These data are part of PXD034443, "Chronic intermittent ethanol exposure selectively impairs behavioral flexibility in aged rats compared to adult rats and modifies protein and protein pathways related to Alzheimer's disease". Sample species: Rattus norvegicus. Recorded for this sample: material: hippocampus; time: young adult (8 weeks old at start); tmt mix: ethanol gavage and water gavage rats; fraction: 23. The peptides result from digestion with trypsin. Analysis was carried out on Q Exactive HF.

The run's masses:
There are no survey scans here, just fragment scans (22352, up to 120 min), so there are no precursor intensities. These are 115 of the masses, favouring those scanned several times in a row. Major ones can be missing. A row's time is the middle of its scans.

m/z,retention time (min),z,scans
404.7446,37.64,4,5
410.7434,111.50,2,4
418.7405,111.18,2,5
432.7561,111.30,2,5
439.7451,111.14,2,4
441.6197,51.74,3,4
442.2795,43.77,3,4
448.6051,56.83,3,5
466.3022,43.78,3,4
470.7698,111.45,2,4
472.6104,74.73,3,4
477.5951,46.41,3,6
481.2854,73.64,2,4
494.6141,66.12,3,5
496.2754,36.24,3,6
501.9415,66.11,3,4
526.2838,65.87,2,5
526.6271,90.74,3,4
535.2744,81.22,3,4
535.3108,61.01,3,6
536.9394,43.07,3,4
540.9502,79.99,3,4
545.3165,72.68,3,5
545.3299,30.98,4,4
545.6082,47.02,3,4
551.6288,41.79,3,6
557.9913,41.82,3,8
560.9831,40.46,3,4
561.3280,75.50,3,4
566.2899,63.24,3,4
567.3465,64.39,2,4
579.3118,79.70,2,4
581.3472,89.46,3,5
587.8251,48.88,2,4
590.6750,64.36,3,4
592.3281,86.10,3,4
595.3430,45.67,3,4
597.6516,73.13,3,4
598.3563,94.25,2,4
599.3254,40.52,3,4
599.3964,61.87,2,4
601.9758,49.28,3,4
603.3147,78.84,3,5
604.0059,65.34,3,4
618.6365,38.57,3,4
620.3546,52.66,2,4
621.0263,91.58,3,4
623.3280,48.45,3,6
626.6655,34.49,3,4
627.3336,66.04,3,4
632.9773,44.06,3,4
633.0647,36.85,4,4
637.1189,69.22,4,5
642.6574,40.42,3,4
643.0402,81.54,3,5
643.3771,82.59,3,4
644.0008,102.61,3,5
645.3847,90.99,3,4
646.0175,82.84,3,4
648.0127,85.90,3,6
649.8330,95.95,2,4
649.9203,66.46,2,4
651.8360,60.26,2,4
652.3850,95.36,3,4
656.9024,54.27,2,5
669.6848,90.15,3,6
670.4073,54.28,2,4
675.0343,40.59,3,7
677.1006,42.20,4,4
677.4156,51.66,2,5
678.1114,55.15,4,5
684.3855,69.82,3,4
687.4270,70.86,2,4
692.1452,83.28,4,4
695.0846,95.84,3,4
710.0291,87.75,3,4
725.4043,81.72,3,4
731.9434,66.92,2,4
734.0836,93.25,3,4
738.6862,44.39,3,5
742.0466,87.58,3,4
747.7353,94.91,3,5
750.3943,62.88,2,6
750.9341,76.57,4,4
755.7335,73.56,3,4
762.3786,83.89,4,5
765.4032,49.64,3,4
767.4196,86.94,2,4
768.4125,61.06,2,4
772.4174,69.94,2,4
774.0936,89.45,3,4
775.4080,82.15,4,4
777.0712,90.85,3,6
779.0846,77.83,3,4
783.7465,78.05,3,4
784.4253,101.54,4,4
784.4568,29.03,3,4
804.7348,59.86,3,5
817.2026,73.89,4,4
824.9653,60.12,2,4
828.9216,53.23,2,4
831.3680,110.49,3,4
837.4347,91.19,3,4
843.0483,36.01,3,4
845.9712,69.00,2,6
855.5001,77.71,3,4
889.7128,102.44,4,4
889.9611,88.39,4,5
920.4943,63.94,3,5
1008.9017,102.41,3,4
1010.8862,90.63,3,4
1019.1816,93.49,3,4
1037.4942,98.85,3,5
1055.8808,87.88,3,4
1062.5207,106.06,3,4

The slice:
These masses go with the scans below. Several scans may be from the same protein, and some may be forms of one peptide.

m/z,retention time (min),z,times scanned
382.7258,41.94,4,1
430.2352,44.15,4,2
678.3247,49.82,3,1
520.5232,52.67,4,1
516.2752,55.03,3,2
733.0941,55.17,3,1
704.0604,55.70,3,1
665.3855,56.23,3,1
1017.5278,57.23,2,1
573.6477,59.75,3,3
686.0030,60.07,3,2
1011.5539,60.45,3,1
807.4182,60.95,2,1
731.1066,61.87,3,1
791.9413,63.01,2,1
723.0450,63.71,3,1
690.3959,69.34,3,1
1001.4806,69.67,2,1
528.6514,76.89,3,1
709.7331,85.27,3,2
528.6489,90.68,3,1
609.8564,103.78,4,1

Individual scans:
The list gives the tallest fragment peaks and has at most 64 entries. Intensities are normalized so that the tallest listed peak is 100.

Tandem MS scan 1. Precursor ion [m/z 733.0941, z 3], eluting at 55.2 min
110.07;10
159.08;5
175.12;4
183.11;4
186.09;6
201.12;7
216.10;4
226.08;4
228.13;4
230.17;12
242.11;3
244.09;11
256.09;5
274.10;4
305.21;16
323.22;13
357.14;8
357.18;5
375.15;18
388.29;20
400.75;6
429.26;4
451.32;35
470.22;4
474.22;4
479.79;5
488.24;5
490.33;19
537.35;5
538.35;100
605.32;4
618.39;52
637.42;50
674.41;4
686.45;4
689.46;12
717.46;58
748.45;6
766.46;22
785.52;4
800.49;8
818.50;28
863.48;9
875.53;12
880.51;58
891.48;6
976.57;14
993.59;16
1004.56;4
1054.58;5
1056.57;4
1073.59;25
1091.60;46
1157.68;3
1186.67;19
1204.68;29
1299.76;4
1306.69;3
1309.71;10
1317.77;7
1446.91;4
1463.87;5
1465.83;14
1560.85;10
ID: K(tmtpro)GQVTGTDLINEVSK(tmtpro)
Chance of being right: 0.99
Also possible: none close
Peaks accounted for: y1 +K(tmtpro) (451.32) | y2 +S (538.35) | y3 +V (637.42) | y4 +E (766.46) | y5 +N (880.51) | y6 +I (993.59) | b2 +K(tmtpro)G (490.33) | b3 +Q (618.39) | b4 +V (717.46) | b5 +T (818.50) | b6 +G (875.53) | b7 +T (976.57) | b8 +D (1091.60) | b9 +L (1204.68) | b10 +I (1317.77) | b12 +NE (1560.85) | y4-H2O (748.45) | y5-NH3 (863.48) | b5-H2O (800.49) | b5-H2O^2+ (400.75) | b6-H2O^2+ (429.26) | b7-H2O^2+ (479.79) | b8-H2O (1073.59) | b9-H2O (1186.67) | b10-H2O (1299.76) | a4 (689.46) | TG internal (159.08) | VT-H2O internal (183.11) | GQ internal (186.09) | VT internal (201.12) | NE-CO internal (216.10) | NE-H2O internal (226.08) | QV internal (228.13) | NE internal (244.09) | GTD-H2O internal (256.09) | GTD internal (274.10) | INE internal (357.18) | TGTD internal (375.15) | tag ion (305.21)

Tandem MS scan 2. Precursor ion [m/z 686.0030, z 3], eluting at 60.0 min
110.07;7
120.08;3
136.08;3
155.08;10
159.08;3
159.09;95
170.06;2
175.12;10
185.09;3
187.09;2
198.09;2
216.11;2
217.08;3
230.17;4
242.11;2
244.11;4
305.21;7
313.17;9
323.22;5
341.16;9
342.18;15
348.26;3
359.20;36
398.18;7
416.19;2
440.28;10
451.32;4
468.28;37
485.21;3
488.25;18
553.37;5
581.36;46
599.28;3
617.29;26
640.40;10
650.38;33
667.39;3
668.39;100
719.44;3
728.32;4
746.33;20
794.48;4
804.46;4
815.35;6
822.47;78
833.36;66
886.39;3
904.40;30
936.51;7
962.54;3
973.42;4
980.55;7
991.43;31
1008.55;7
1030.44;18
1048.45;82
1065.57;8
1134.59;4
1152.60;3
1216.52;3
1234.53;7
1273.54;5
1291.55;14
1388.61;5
ID: (tmtpro)-YLSPGWGSASEEEPSR
Chance of being right: 0.99
Also possible: none close
Peaks accounted for: y1 +R (175.12) | y3 +PS (359.20) | y4 +E (488.25) | y5 +E (617.29) | y6 +E (746.33) | y7 +S (833.36) | y8 +A (904.40) | y9 +S (991.43) | y10 +G (1048.45) | y11 +W (1234.53) | y12 +G (1291.55) | y13 +P (1388.61) | b1 +(tmtpro)-Y (468.28) | b2 +L (581.36) | b3 +S (668.39) | b5 +PG (822.47) | b6 +W (1008.55) | b7 +G (1065.57) | b8 +S (1152.60) | y3-NH3 (342.18) | y5-H2O (599.28) | y6-H2O (728.32) | y7-H2O (815.35) | y8-H2O (886.39) | y9-H2O (973.42) | y10-H2O (1030.44) | y11-H2O (1216.52) | y12-H2O (1273.54) | b3-H2O (650.38) | b5-H2O (804.46) | b8-H2O (1134.59) | a1 (440.28) | a2 (553.37) | a3 (640.40) | a5 (794.48) | a6 (980.55) | PG internal (155.08) | SA internal (159.08) | SP internal (185.09) | GW-CO internal (216.11) | SE internal (217.08) | SPG internal (242.11) | GW internal (244.11) | PGW internal (341.16) | PGWG internal (398.18) | PGWGS internal (485.21) | immonium Y (136.08) | immonium W (159.09) | tag ion (305.21)

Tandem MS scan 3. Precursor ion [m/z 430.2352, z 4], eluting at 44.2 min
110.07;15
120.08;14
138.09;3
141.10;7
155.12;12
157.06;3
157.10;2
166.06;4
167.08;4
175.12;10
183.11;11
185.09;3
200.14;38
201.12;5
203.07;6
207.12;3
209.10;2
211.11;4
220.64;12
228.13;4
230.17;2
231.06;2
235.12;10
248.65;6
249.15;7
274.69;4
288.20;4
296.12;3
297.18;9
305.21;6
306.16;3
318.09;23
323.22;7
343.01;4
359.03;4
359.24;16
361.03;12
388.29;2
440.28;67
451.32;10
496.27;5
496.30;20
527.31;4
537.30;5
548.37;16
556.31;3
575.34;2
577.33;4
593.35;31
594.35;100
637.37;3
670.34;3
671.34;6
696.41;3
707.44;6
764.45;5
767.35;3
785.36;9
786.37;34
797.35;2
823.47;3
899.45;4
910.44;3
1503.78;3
ID: (tmtpro)-NLYSDDIPHALR
Chance of being right: 0.90
Also possible: none close
Peaks accounted for: y1 +R (175.12) | y2 +L (288.20) | y3 +A (359.24) | y4 +H (496.30) | y4^2+ (248.65) | y5 +P (593.35) | y5^2+ (297.18) | b9-H2O^2+ (671.34) | immonium H (110.07) | tag ion (305.21)

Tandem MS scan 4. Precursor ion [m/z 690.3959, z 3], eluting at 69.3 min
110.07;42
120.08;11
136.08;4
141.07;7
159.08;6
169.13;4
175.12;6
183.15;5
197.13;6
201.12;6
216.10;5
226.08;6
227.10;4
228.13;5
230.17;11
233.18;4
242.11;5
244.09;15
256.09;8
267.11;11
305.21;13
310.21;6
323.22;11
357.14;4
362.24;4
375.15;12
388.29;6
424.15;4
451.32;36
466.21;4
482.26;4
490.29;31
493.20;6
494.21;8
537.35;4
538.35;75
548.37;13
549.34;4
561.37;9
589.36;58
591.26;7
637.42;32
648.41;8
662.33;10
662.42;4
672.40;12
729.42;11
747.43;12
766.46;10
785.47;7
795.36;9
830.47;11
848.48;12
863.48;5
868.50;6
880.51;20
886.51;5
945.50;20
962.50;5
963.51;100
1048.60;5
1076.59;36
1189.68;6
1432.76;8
Against scan 1, this peptide measures about 128.09 Da lighter. Shared peaks include scan 1's y1, y2, y3, y4 and y5. Moved by the same mass: that scan's b2 to 362.24 (b1 here), b3 to 490.29 (b2 here), b4 to 589.36 (b3 here), b6 to 747.43 (b5 here), b7 to 848.48 (b6 here).
ID: (tmtpro)-GQVTGTDLINEVSK(tmtpro)
Chance of being right: 0.99
Also possible: none close
Peaks accounted for: y1 +K(tmtpro) (451.32) | y2 +S (538.35) | y3 +V (637.42) | y4 +E (766.46) | y5 +N (880.51) | b1 +(tmtpro)-G (362.24) | b2 +Q (490.29) | b3 +V (589.36) | b5 +TG (747.43) | b6 +T (848.48) | b7 +D (963.51) | b8 +L (1076.59) | b9 +I (1189.68) | b11 +NE (1432.76) | y5-NH3 (863.48) | b4-H2O (672.40) | b5-H2O (729.42) | b6-H2O (830.47) | b7-H2O (945.50) | a3 (561.37) | a8 (1048.60) | TG-H2O internal (141.07) | TG internal (159.08) | VT internal (201.12) | NE-CO internal (216.10) | NE-H2O internal (226.08) | QV internal (228.13) | NE internal (244.09) | TGTD internal (375.15) | tag ion (305.21)

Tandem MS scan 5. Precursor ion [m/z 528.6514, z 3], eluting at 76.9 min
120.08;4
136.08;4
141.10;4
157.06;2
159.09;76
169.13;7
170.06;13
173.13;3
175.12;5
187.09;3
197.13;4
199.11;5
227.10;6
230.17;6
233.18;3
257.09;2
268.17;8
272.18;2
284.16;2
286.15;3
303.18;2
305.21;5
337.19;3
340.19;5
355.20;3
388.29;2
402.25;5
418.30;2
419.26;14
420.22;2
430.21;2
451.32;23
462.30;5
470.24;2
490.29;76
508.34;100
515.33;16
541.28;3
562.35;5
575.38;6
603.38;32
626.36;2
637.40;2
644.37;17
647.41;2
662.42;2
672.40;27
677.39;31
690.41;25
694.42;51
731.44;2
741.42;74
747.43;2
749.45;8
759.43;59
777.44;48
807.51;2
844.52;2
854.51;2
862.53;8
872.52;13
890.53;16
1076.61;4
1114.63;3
ID: (tmtpro)-NALSSLWGK(tmtpro)
Chance of being right: 0.99
Also possible: none close
Peaks accounted for: y1 +K(tmtpro) (451.32) | y2 +G (508.34) | y3 +W (694.42) | y4 +L (807.51) | b1 +(tmtpro)-N (419.26) | b2 +A (490.29) | b3 +L (603.38) | b4 +S (690.41) | b5 +S (777.44) | b6 +L (890.53) | b7 +W (1076.61) | y3-NH3 (677.39) | b4-H2O (672.40) | b5-H2O (759.43) | b6-H2O (872.52) | a2 (462.30) | a3 (575.38) | a4 (662.42) | a5 (749.45) | a6 (862.53) | immonium W (159.09) | tag ion (305.21)

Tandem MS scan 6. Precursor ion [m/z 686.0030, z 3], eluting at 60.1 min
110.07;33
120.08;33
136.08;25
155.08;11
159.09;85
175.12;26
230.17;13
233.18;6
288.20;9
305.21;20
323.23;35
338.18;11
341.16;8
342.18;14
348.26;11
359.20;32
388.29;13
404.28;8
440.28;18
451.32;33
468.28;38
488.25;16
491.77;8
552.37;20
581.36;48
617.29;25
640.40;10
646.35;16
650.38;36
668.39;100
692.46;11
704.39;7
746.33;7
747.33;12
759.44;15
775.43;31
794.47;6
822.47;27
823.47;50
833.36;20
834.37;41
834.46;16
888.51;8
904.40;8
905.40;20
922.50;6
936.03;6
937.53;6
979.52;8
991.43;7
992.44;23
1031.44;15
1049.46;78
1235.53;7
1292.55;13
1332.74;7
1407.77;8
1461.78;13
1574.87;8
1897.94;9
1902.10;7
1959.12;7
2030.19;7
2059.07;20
The same precursor as scan 2 and at about the same time. Recurring here: scan 2's y1, y3, y4, y5, y6, y7, y8 and y9.
ID: (tmtpro)-YLSPGWGSASEEEPSR
Chance of being right: 0.99
Also possible: none close
Peaks accounted for: y1 +R (175.12) | y3 +PS (359.20) | y4 +E (488.25) | y5 +E (617.29) | y6 +E (746.33) | y7 +S (833.36) | y8 +A (904.40) | y9 +S (991.43) | b1 +(tmtpro)-Y (468.28) | b2 +L (581.36) | b3 +S (668.39) | b5 +PG (822.47) | y3-NH3 (342.18) | b3-H2O (650.38) | a1 (440.28) | a3 (640.40) | a5 (794.47) | PG internal (155.08) | PGW internal (341.16) | immonium Y (136.08) | immonium W (159.09) | tag ion (305.21)

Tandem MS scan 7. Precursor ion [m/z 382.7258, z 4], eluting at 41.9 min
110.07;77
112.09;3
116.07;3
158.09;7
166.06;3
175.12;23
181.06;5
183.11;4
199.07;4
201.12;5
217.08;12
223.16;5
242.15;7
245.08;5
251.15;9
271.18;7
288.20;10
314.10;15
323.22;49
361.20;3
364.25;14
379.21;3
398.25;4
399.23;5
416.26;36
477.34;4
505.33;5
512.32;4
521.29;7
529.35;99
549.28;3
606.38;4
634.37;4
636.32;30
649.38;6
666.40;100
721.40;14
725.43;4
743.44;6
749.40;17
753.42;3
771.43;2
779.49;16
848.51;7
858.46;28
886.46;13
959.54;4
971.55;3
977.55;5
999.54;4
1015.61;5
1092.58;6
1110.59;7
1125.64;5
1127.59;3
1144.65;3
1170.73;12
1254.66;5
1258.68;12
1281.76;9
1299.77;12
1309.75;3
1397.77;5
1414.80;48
ID: (tmtpro)-IDESIHLQLR
Chance of being right: 0.99
Also possible: none close
Peaks accounted for: y1 +R (175.12) | y2 +L (288.20) | y3 +Q (416.26) | y4 +L (529.35) | y5 +H (666.40) | y6 +I (779.49) | y9 +DES (1110.59) | b4 (749.40) | b6 +IH (999.54) | y1-NH3 (158.09) | y2-NH3 (271.18) | y3-H2O (398.25) | y3-NH3 (399.23) | y4-NH3 (512.32) | y5-NH3 (649.38) | y7-H2O (848.51) | y8-H2O (977.55) | y9-H2O (1092.58) | a2 (505.33) | a3 (634.37) | a4 (721.40) | a6 (971.55) | SI-H2O internal (183.11) | ES-H2O internal (199.07) | SI internal (201.12) | ES internal (217.08) | IH-CO internal (223.16) | LQ internal (242.15) | DE internal (245.08) | IH internal (251.15) | HLQ internal (379.21) | immonium H (110.07) | immonium R-NH3 (112.09)

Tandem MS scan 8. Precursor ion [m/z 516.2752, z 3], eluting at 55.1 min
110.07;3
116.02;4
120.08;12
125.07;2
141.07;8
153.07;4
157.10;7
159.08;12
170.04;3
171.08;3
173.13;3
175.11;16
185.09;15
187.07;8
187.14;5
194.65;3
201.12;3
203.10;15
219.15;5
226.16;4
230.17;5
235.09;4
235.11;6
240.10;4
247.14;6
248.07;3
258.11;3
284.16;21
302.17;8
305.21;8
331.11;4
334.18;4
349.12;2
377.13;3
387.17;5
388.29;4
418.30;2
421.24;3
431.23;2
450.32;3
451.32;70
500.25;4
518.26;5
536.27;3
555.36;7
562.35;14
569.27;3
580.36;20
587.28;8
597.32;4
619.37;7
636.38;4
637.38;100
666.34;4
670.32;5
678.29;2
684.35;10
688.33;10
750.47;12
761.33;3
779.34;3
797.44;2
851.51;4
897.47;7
ID: TTVFSC(cam)TLGEK(tmtpro)
Chance of being right: 0.99
Also possible: none close
Peaks accounted for: y1 +K(tmtpro) (451.32) | y1^2+ (226.16) | y2 +E (580.36) | y3 +G (637.38) | y4 +L (750.47) | y5 +T (851.51) | b2 +TT (203.10) | b3 +V (302.17) | b5 +FS (536.27) | y2-H2O (562.35) | y3-H2O (619.37) | b2-H2O (185.09) | b3-H2O (284.16) | b4-H2O (431.23) | b5-H2O (518.26) | b6-H2O (678.29) | b7-H2O (779.34) | a2 (175.11) | GE-CO internal (159.08) | TV-CO internal (173.13) | GE internal (187.07) | TV internal (201.12) | VF-CO internal (219.15) | FS internal (235.11) | VF internal (247.14) | SC(cam) internal (248.07) | SC(cam)T-H2O internal (331.11) | VFS internal (334.18) | SC(cam)T internal (349.12) | immonium F (120.08) | tag ion (305.21)

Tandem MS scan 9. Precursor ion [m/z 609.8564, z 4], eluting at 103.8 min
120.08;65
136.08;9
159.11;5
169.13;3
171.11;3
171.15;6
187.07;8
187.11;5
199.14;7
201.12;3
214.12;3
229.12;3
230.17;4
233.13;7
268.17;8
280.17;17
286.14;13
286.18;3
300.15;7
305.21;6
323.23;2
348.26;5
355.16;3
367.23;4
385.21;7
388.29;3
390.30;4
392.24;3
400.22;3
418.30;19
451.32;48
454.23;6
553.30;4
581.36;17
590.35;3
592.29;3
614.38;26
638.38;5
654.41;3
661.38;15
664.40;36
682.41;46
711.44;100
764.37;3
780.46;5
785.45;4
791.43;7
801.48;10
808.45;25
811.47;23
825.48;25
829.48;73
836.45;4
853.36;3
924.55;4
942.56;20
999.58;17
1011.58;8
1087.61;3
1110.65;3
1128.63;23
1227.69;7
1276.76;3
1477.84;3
ID: (tmtpro)-IYTFIGEVVVSVNPYK(tmtpro)
Chance of being right: 0.99
Also possible: none close
Peaks accounted for: y1 +K(tmtpro) (451.32) | y2 +Y (614.38) | y3 +P (711.44) | y4 +N (825.48) | y5 +V (924.55) | y6 +S (1011.58) | y7 +V (1110.65) | b1 +(tmtpro)-I (418.30) | b2 +Y (581.36) | b3 +T (682.41) | b4 +F (829.48) | b5 +I (942.56) | b6 +G (999.58) | b7 +E (1128.63) | b8 +V (1227.69) | y4-NH3 (808.45) | b3-H2O (664.40) | b4-H2O (811.47) | a1 (390.30) | a3 (654.41) | a4 (801.48) | VS-CO internal (159.11) | IG internal (171.11) | VV-CO internal (171.15) | GE internal (187.07) | VS internal (187.11) | VV internal (199.14) | EV-CO internal (201.12) | VN internal (214.12) | EV internal (229.12) | VVS-H2O internal (268.17) | GEV internal (286.14) | VVS internal (286.18) | GEVV internal (385.21) | VSVN internal (400.22) | immonium F (120.08) | immonium Y (136.08) | tag ion (305.21)

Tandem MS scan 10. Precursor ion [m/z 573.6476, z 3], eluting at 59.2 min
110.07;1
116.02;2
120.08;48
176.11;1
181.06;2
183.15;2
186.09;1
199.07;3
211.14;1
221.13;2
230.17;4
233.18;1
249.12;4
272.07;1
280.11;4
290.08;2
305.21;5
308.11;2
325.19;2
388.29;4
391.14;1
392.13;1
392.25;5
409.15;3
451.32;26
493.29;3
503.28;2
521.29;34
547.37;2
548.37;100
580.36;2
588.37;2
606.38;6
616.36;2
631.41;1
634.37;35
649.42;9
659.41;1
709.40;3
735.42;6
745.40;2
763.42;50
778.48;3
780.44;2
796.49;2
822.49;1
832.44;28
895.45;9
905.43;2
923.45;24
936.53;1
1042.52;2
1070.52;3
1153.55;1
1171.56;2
ID: (tmtpro)-SEIEC(cam)FTPK(tmtpro)
Chance of being right: 0.99
Also possible: none close
Peaks accounted for: y1 +K(tmtpro) (451.32) | y2 +P (548.37) | y3 +T (649.42) | y4 +F (796.49) | b1 +(tmtpro)-S (392.25) | b2 +E (521.29) | b3 +I (634.37) | b4 +E (763.42) | b5 +C(cam) (923.45) | b6 +F (1070.52) | b7 +T (1171.56) | y3-H2O (631.41) | y4-H2O (778.48) | b2-H2O (503.28) | b3-H2O (616.36) | b4-H2O (745.40) | b5-H2O (905.43) | b7-H2O (1153.55) | a2 (493.29) | a3 (606.38) | a4 (735.42) | a5 (895.45) | a6 (1042.52) | FT-CO internal (221.13) | FT internal (249.12) | EC(cam)-H2O internal (272.07) | C(cam)F-CO internal (280.11) | EC(cam) internal (290.08) | C(cam)F internal (308.11) | C(cam)FT-H2O internal (391.14) | C(cam)FT internal (409.15) | immonium F (120.08) | tag ion (305.21)

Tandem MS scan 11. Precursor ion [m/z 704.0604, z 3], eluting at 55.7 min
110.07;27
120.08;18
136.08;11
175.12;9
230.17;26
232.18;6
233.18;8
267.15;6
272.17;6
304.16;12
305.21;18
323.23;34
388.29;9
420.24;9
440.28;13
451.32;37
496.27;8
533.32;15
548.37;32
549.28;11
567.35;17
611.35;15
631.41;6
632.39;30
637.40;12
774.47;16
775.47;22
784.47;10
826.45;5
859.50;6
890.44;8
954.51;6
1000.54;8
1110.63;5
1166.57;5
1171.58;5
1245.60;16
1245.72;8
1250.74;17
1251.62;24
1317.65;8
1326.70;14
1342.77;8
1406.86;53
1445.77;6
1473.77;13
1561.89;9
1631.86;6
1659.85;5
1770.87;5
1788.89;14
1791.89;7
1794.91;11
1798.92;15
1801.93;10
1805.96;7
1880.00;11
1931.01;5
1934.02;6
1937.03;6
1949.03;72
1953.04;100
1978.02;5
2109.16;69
ID: (tmtpro)-EDK(tmtpro)ESEFWK(tmtpro)
Chance of being right: 0.90
Also possible: none close
Peaks accounted for: y1 +K(tmtpro) (451.32) | y2 +W (637.40) | y3 +F (784.47) | y5 +SE (1000.54) | y7 +K(tmtpro)E (1561.89) | b2 +(tmtpro)-ED (549.28) | b4 +K(tmtpro)E (1110.63) | b6 +SE (1326.70) | b7 +F (1473.77) | b8 +W (1659.85) | a7 (1445.77) | a8 (1631.86) | immonium F (120.08) | tag ion (305.21)

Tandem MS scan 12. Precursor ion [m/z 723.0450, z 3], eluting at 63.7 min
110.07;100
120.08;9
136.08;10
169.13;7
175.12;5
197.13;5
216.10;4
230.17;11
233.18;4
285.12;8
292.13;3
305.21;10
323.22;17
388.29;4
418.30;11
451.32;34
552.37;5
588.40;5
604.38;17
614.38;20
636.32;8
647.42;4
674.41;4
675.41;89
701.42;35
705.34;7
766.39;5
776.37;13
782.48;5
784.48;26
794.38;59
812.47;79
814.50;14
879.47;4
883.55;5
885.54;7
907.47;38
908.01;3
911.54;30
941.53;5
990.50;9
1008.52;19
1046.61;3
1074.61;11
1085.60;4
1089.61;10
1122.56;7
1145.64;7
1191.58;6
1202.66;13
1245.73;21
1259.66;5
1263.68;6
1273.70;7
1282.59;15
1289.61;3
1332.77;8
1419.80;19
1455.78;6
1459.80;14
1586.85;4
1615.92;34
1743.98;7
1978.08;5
ID: (tmtpro)-DTDSAITNC(cam)ALSYK(tmtpro)
Chance of being right: 0.99
Also possible: none close
Peaks accounted for: y1 +K(tmtpro) (451.32) | y2 +Y (614.38) | y3 +S (701.42) | y4 +L (814.50) | y5 +A (885.54) | b3 +(tmtpro)-DTD (636.32) | b5 +SA (794.38) | b6 +I (907.47) | b7 +T (1008.52) | b8 +N (1122.56) | b9 +C(cam) (1282.59) | b4-H2O (705.34) | b5-H2O (776.37) | b7-H2O (990.50) | a5 (766.39) | a6 (879.47) | immonium Y (136.08) | tag ion (305.21)

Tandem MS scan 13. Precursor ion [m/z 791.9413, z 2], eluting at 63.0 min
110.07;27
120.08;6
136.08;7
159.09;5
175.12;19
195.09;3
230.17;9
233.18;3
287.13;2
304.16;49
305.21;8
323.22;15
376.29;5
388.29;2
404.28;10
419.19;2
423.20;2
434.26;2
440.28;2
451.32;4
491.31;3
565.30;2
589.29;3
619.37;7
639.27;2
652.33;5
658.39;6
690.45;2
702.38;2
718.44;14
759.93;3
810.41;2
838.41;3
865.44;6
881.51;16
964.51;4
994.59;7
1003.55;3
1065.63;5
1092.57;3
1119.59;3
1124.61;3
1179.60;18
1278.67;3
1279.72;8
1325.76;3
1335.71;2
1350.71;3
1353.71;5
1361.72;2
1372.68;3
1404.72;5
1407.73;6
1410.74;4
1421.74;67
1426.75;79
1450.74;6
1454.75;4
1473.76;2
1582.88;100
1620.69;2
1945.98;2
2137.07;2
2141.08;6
ID: (tmtpro)-VSQVYLAVDER
Chance of being right: 0.99
Also possible: none close
Peaks accounted for: y1 +R (175.12) | y2 +E (304.16) | y3 +D (419.19) | y5 +AV (589.29) | y6 +L (702.38) | y7 +Y (865.44) | y8 +V (964.51) | y9 +Q (1092.57) | y10 +S (1179.60) | b1 +(tmtpro)-V (404.28) | b2 +S (491.31) | b3 +Q (619.37) | b4 +V (718.44) | b5 +Y (881.51) | b6 +L (994.59) | b7 +A (1065.63) | b9 +VD (1279.72) | y2-NH3 (287.13) | a1 (376.29) | a4 (690.45) | precursor (1582.88) | immonium Y (136.08) | tag ion (305.21)

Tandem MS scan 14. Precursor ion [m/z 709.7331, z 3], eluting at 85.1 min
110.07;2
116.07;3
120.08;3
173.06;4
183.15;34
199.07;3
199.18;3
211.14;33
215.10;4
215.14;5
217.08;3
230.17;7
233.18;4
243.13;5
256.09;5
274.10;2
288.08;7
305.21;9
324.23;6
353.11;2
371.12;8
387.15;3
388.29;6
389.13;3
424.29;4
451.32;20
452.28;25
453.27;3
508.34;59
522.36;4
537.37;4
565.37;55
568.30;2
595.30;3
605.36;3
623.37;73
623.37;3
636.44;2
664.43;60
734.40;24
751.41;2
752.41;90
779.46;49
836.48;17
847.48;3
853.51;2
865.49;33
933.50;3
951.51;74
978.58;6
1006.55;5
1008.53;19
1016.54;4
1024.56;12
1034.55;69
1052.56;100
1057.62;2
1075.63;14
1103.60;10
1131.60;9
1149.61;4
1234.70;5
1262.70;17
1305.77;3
ID: (tmtpro)-FIVDGDTPLIEN(deam)GK(tmtpro)
Chance of being right: 0.99
Also possible: none close
Peaks accounted for: y1 +K(tmtpro) (451.32) | y2 +G (508.34) | y3 +N(deam) (623.37) | y4 +E (752.41) | y5 +I (865.49) | y6 +L (978.58) | y7 +P (1075.63) | b1 +(tmtpro)-F (452.28) | b2 +I (565.37) | b3 +V (664.43) | b4 +D (779.46) | b5 +G (836.48) | b6 +D (951.51) | b7 +T (1052.56) | b8 +P (1149.61) | b9 +L (1262.70) | y3-H2O (605.36) | y4-H2O (734.40) | y5-H2O (847.48) | y7-H2O (1057.62) | b6-H2O (933.50) | b7-H2O (1034.55) | b8-H2O (1131.60) | a1 (424.29) | a2 (537.37) | a3 (636.44) | a7 (1024.56) | a9 (1234.70) | DG internal (173.06) | PL-CO internal (183.15) | DT-H2O internal (199.07) | PL internal (211.14) | VD internal (215.10) | IE-CO internal (215.14) | DT internal (217.08) | IE internal (243.13) | GDT-H2O internal (256.09) | GDT internal (274.10) | DGD internal (288.08) | PLI internal (324.23) | VDGD internal (387.15) | DGDT internal (389.13) | PLIE internal (453.27) | PLIEN(deam) internal (568.30) | immonium F (120.08) | tag ion (305.21)

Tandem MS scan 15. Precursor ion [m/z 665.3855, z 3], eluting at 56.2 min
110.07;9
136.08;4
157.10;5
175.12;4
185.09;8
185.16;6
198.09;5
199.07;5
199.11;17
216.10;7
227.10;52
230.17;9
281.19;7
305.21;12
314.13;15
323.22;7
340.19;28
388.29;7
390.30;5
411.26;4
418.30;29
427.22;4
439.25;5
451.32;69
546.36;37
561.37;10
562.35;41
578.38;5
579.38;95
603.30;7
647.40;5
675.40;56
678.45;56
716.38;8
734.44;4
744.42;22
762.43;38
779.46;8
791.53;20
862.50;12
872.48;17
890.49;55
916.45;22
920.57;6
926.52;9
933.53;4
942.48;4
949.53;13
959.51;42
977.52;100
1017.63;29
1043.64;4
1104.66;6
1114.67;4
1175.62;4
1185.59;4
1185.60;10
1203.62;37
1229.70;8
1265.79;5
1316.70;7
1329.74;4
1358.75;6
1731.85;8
ID: (tmtpro)-LQESQSPELVQK(tmtpro)
Chance of being right: 0.99
Also possible: none close
Peaks accounted for: y1 +K(tmtpro) (451.32) | y2 +Q (579.38) | y3 +V (678.45) | y4 +L (791.53) | y5 +E (920.57) | y6 +P (1017.63) | y7 +S (1104.66) | b1 +(tmtpro)-L (418.30) | b2 +Q (546.36) | b3 +E (675.40) | b4 +S (762.43) | b5 +Q (890.49) | b6 +S (977.52) | b8 +PE (1203.62) | b9 +L (1316.70) | y2-H2O (561.37) | y2-NH3 (562.35) | y10-NH3^2+ (716.38) | b4-H2O (744.42) | b5-H2O (872.48) | b6-H2O (959.51) | b8-H2O (1185.60) | a1 (390.30) | a3 (647.40) | a4 (734.44) | a5 (862.50) | a6 (949.53) | a8 (1175.62) | SP-CO internal (157.10) | SP internal (185.09) | SQ-H2O internal (198.09) | PE-CO internal (199.11) | SQ internal (216.10) | PE internal (227.10) | SPE internal (314.13) | PEL internal (340.19) | SPEL internal (427.22) | PELV internal (439.25) | tag ion (305.21)

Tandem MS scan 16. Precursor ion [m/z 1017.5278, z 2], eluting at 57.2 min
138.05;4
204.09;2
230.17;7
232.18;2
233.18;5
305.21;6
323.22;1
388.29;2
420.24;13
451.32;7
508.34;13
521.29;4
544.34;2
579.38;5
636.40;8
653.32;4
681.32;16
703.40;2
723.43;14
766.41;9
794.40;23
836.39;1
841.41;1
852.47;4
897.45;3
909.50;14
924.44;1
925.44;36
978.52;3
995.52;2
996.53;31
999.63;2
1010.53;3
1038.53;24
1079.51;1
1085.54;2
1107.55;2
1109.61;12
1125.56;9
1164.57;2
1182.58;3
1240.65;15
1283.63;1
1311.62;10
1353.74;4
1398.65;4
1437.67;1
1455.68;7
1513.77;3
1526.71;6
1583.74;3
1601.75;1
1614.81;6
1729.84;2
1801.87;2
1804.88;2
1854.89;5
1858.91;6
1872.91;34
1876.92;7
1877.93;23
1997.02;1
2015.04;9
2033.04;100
ID: (tmtpro)-DTC(cam)IMISGESGAGK(tmtpro)
Chance of being right: 0.99
Also possible: none close
Peaks accounted for: y1 +K(tmtpro) (451.32) | y2 +G (508.34) | y3 +A (579.38) | y4 +G (636.40) | y5 +S (723.43) | y6 +E (852.47) | y7 +G (909.50) | y8 +S (996.53) | y9 +I (1109.61) | y10 +M (1240.65) | y11 +I (1353.74) | y12 +C(cam) (1513.77) | y13 +T (1614.81) | b1 +(tmtpro)-D (420.24) | b2 +T (521.29) | b3 +C(cam) (681.32) | b4 +I (794.40) | b5 +M (925.44) | b6 +I (1038.53) | b7 +S (1125.56) | b8 +G (1182.58) | b9 +E (1311.62) | b10 +S (1398.65) | b11 +G (1455.68) | b12 +A (1526.71) | b13 +G (1583.74) | y8-H2O (978.52) | b7-H2O (1107.55) | b8-H2O (1164.57) | b11-H2O (1437.67) | a3 (653.32) | a4 (766.41) | a5 (897.45) | a6 (1010.53) | a9 (1283.63) | tag ion (305.21)

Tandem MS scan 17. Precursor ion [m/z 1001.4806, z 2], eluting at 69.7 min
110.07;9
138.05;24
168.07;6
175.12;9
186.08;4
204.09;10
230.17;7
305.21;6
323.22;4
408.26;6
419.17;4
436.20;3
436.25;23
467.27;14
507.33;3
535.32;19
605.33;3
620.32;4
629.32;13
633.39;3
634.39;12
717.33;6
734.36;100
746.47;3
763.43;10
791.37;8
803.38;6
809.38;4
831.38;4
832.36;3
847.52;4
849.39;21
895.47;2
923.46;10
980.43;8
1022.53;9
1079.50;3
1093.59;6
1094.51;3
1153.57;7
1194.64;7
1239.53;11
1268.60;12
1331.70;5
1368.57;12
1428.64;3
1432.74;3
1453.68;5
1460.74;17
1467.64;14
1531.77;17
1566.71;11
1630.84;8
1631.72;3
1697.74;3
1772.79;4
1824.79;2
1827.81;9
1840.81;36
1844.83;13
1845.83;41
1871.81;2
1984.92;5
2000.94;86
ID: (tmtpro)-MVVEC(cam)VMN(deam)NAIC(cam)TR
Chance of being right: 0.99
Also possible: none close
Peaks accounted for: y1 +R (175.12) | y3 +C(cam)T (436.20) | y5 +AI (620.32) | y6 +N (734.36) | y7 +N(deam) (849.39) | y8 +M (980.43) | y9 +V (1079.50) | y10 +C(cam) (1239.53) | y11 +E (1368.57) | y12 +V (1467.64) | y13 +V (1566.71) | b1 +(tmtpro)-M (436.25) | b2 +V (535.32) | b3 +V (634.39) | b4 +E (763.43) | b5 +C(cam) (923.46) | b6 +V (1022.53) | b7 +M (1153.57) | b8 +N(deam) (1268.60) | b10 +NA (1453.68) | y3-NH3 (419.17) | y6-NH3 (717.33) | y7-H2O (831.38) | y7-NH3 (832.36) | a1 (408.26) | a2 (507.33) | a5 (895.47) | tag ion (305.21)

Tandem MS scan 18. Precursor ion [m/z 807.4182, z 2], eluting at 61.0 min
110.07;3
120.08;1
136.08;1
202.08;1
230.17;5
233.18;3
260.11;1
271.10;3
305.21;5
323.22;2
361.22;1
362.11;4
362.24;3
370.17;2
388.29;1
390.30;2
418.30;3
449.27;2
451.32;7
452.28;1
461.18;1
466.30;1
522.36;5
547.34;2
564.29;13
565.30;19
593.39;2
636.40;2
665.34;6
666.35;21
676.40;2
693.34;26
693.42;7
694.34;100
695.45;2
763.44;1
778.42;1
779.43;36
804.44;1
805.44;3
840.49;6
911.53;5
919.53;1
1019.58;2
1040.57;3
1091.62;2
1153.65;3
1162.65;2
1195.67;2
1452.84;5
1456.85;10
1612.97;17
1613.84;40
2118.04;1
ID: SNC(cam)VLEAFGNAK(tmtpro)
Chance of being right: 0.90
Also possible: none close
Peaks accounted for: y1 +K(tmtpro) (451.32) | y2 +A (522.36) | y3 +N (636.40) | y4 +G (693.42) | y5 +F (840.49) | y6 +A (911.53) | y7 +E (1040.57) | y8 +L (1153.65) | b2 +SN (202.08) | b3 +C(cam) (362.11) | b4 +V (461.18) | y4-NH3 (676.40) | immonium F (120.08) | tag ion (305.21)

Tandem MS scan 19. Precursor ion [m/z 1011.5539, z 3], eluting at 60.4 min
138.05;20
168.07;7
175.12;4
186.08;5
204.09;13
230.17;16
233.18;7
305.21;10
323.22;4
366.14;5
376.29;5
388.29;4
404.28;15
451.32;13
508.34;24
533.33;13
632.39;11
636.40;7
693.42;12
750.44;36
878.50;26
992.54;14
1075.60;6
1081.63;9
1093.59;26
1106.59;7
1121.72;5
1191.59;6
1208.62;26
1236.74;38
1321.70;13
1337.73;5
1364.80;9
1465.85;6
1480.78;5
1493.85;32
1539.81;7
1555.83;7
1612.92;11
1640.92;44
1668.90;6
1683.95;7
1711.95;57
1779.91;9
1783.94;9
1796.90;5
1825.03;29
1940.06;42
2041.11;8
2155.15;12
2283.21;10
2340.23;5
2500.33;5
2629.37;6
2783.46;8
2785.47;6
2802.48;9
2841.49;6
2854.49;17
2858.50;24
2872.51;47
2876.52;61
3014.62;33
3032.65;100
ID: (tmtpro)-VEVGK(tmtpro)DQEFAIDTNGAGGQGK(tmtpro)
Chance of being right: 0.99
Also possible: none close
Peaks accounted for: y1 +K(tmtpro) (451.32) | y2 +G (508.34) | y3 +Q (636.40) | y4 +G (693.42) | y5 +G (750.44) | y7 +GA (878.50) | y8 +N (992.54) | y9 +T (1093.59) | y10 +D (1208.62) | y11 +I (1321.70) | y13 +FA (1539.81) | y15 +QE (1796.90) | y19 (2500.33) | y20 +E (2629.37) | b1 +(tmtpro)-V (404.28) | b2 +E (533.33) | b3 +V (632.39) | b5 +GK(tmtpro) (1121.72) | b6 +D (1236.74) | b7 +Q (1364.80) | b8 +E (1493.85) | b9 +F (1640.92) | b10 +A (1711.95) | b11 +I (1825.03) | b12 +D (1940.06) | b13 +T (2041.11) | b14 +N (2155.15) | b15^2+ +G (1106.59) | b16 +A (2283.21) | b17 +G (2340.23) | y10-NH3 (1191.59) | a1 (376.29) | a8 (1465.85) | a9 (1612.92) | a10 (1683.95) | precursor (3032.65) | tag ion (305.21)

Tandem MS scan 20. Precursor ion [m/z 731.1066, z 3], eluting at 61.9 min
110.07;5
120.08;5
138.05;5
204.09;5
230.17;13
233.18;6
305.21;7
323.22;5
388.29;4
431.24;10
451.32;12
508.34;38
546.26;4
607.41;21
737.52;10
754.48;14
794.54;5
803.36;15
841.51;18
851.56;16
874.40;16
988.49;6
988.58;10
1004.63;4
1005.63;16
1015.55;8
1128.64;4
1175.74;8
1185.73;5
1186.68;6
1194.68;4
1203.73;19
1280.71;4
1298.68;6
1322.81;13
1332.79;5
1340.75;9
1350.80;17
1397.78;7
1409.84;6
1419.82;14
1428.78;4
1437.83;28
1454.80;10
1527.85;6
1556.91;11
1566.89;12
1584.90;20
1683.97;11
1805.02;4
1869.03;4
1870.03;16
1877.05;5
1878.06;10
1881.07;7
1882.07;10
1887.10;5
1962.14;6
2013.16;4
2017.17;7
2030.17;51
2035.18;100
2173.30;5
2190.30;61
ID: (tmtpro)-K(tmtpro)GGPGPTFSFVGK(tmtpro)
Chance of being right: 0.99
Also possible: none close
Peaks accounted for: y1 +K(tmtpro) (451.32) | y2 +G (508.34) | y3 +V (607.41) | y4 +F (754.48) | y5 +S (841.51) | y6 +F (988.58) | y8 +PT (1186.68) | y10 +PG (1340.75) | y11 +G (1397.78) | y12 +G (1454.80) | b1 +(tmtpro)-K(tmtpro) (737.52) | b2 +G (794.54) | b3 +G (851.56) | b5 +PG (1005.63) | b7 +PT (1203.73) | b8 +F (1350.80) | b9 +S (1437.83) | b10 +F (1584.90) | b11 +V (1683.97) | b7-H2O (1185.73) | b8-H2O (1332.79) | b9-H2O (1419.82) | b10-H2O (1566.89) | a7 (1175.74) | a8 (1322.81) | a9 (1409.84) | a10 (1556.91) | immonium F (120.08) | tag ion (305.21)

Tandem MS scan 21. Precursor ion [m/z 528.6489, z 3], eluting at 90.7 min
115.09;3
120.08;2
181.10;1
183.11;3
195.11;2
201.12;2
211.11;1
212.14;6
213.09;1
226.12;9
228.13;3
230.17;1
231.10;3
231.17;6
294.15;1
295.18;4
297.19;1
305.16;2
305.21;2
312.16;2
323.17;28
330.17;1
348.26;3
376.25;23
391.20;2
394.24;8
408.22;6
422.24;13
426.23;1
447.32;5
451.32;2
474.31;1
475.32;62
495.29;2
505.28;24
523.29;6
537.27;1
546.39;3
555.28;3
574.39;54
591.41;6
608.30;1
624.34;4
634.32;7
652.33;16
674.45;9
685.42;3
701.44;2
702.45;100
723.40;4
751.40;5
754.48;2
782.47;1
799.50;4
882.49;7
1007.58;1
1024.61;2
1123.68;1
ID: (tmtpro)-AVVQPPQVTEVL
Chance of being right: 0.99
Also possible: none close
Peaks accounted for: y2 +VL (231.17) | y8 (882.49) | b1 +(tmtpro)-A (376.25) | b2 +V (475.32) | b3 +V (574.39) | b4 +Q (702.45) | b5 +P (799.50) | b7 +PQ (1024.61) | b8 +V (1123.68) | b4-NH3 (685.42) | b5-NH3 (782.47) | b7-NH3 (1007.58) | a1 (348.26) | a2 (447.32) | a3 (546.39) | a4 (674.45) | VT-H2O internal (183.11) | PP internal (195.11) | VT internal (201.12) | TE-H2O internal (213.09) | QP internal (226.12) | VQ internal (228.13) | TE internal (231.10) | VTE-H2O internal (312.16) | QPP internal (323.17) | VTE internal (330.17) | VQPP internal (422.24) | PQVT internal (426.23) | PPQVT internal (523.29) | PQVTE internal (555.28) | PPQVTE internal (652.33) | tag ion (305.21)

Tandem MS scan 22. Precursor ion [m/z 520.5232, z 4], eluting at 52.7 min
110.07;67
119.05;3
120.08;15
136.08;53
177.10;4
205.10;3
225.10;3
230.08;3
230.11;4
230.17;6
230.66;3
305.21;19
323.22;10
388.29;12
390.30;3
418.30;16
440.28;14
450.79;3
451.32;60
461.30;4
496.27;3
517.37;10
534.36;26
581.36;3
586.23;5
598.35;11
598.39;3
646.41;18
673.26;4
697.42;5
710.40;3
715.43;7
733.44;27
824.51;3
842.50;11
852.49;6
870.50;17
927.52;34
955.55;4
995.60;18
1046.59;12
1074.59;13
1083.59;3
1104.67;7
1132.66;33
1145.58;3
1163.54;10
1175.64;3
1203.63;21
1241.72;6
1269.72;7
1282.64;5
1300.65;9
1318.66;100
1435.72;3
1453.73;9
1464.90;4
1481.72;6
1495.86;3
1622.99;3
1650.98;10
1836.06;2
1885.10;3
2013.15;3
ID: (tmtpro)-LVESHGFEDYM(ox)K(tmtpro)
Chance of being right: 0.99
Also possible: none close
Peaks accounted for: y1 +K(tmtpro) (451.32) | y2 +M(ox) (598.35) | b1 +(tmtpro)-L (418.30) | b2 +V (517.37) | b3 +E (646.41) | b4 +S (733.44) | b5 +H (870.50) | b6 +G (927.52) | b7 +F (1074.59) | b8 +E (1203.63) | b9 +D (1318.66) | b10 +Y (1481.72) | y2-CH4SO (534.36) | y3-CH4SO (697.42) | y7-CH4SO (1145.58) | y8-CH4SO (1282.64) | b4-H2O (715.43) | b5-H2O (852.49) | b9-H2O (1300.65) | a1 (390.30) | a5 (842.50) | a7 (1046.59) | a8 (1175.64) | a10 (1453.73) | GF-CO internal (177.10) | GF internal (205.10) | SH internal (225.10) | immonium H (110.07) | immonium F (120.08) | immonium Y (136.08) | tag ion (305.21)

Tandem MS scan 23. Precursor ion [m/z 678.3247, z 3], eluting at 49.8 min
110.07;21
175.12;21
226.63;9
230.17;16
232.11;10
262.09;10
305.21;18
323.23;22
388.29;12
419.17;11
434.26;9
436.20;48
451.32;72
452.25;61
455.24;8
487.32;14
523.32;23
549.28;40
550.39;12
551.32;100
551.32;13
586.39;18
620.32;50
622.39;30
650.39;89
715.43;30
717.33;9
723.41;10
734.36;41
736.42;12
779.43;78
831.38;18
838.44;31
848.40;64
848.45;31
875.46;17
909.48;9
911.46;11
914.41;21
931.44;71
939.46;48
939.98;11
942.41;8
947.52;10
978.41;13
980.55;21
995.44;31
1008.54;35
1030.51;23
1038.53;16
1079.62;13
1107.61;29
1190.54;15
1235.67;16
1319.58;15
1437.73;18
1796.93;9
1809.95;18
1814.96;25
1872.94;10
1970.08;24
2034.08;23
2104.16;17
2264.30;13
Against scan 17, this peptide measures about 31.01 Da heavier. Shared peaks include that scan's y1, y3, y5 and y6.
ID: (tmtpro)-M(ox)VVEC(cam)VM(ox)NNAIC(cam)TR
Chance of being right: 0.99
Also possible: none close
Peaks accounted for: y1 +R (175.12) | y3 +C(cam)T (436.20) | y4 +I (549.28) | y5 +A (620.32) | y6 +N (734.36) | y7 +N (848.40) | y8 +M(ox) (995.44) | b1 +(tmtpro)-M(ox) (452.25) | b2 +V (551.32) | b3 +V (650.39) | b4 +E (779.43) | b5 +C(cam) (939.46) | b6 +V (1038.53) | y3-NH3 (419.17) | y6-NH3 (717.33) | y7-NH3 (831.38) | y8-CH4SO (931.44) | y8-NH3 (978.41) | y9-CH4SO (1030.51) | y10-CH4SO (1190.54) | y11-CH4SO (1319.58) | b2-CH4SO (487.32) | b3-CH4SO (586.39) | b4-CH4SO (715.43) | b5-CH4SO (875.46) | a2 (523.32) | a3 (622.39) | a5 (911.46) | M(ox)N internal (262.09) | tag ion (305.21)
Likely interfering peptide: (tmtpro)-RFDDAVVQSDM(ox)K(tmtpro), charge 3, m/z 679.03; its peaks: y1 (451.32) | b3 (723.41) | b4 (838.44) | b5 (909.48) | b6 (1008.54) | b7 (1107.61) | b8 (1235.67) | b10 (1437.73)

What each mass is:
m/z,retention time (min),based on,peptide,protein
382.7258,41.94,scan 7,(tmtpro)-IDESIHLQLR,Eif3l
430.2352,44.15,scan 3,(tmtpro)-NLYSDDIPHALR,Eif3e
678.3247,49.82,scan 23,(tmtpro)-M(ox)VVEC(cam)VM(ox)NNAIC(cam)TR,Fabp5
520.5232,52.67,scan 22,(tmtpro)-LVESHGFEDYM(ox)K(tmtpro),Fabp5
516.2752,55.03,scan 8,TTVFSC(cam)TLGEK(tmtpro),Fabp5
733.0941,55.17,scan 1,K(tmtpro)GQVTGTDLINEVSK(tmtpro),Nsdhl
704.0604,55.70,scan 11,(tmtpro)-EDK(tmtpro)ESEFWK(tmtpro),Os9
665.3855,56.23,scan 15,(tmtpro)-LQESQSPELVQK(tmtpro),Os9
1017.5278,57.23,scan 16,(tmtpro)-DTC(cam)IMISGESGAGK(tmtpro),Myo1d
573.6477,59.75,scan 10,(tmtpro)-SEIEC(cam)FTPK(tmtpro),Grm5
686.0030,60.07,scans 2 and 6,(tmtpro)-YLSPGWGSASEEEPSR,Larp6
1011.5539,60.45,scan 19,(tmtpro)-VEVGK(tmtpro)DQEFAIDTNGAGGQGK(tmtpro),Flnb
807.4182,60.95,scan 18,SNC(cam)VLEAFGNAK(tmtpro),Myo1d
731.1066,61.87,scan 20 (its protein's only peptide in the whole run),(tmtpro)-K(tmtpro)GGPGPTFSFVGK(tmtpro),Trir (rests on one peptide)
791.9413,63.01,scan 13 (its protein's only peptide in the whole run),(tmtpro)-VSQVYLAVDER,Pikfyve (rests on one peptide)
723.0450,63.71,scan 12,(tmtpro)-DTDSAITNC(cam)ALSYK(tmtpro),Tnc
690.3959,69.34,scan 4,(tmtpro)-GQVTGTDLINEVSK(tmtpro),Nsdhl
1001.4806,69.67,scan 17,(tmtpro)-MVVEC(cam)VMN(deam)NAIC(cam)TR,Fabp5
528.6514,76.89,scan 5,(tmtpro)-NALSSLWGK(tmtpro),Eif3e
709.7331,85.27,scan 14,(tmtpro)-FIVDGDTPLIEN(deam)GK(tmtpro),Myo1d
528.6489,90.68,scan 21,(tmtpro)-AVVQPPQVTEVL,Map7d1
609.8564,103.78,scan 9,(tmtpro)-IYTFIGEVVVSVNPYK(tmtpro),Myo1d

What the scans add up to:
- Scans 1 and 4: 2 peptides of Sterol-4-alpha-carboxylate 3-dehydrogenase, decarboxylating (Nsdhl, Q5PPL3). These scans cover residues 11-25 of its 362 residues.
- Scans 3 and 5: 2 peptides of Eukaryotic translation initiation factor 3 subunit E (Eif3e, Q641X8). These scans cover residues 60-71 and 164-172 of its 445 residues.
- Scans 8, 17, 22 and 23: 3 peptides of Fatty acid-binding protein 5 (Fabp5, P55053). These scans cover residues 13-24, 62-72 and 116-129 of its 135 residues.
- Scans 9, 14, 16 and 18: 4 peptides of Unconventional myosin-Id (Myo1d, Q63357). These scans cover residues 38-53, 95-108, 141-152 and 282-295 of its 1006 residues.
- Scans 11 and 15: 2 peptides of Protein OS-9 (Os9, Q5RKH6). These scans cover residues 304-312 and 503-514 of its 666 residues.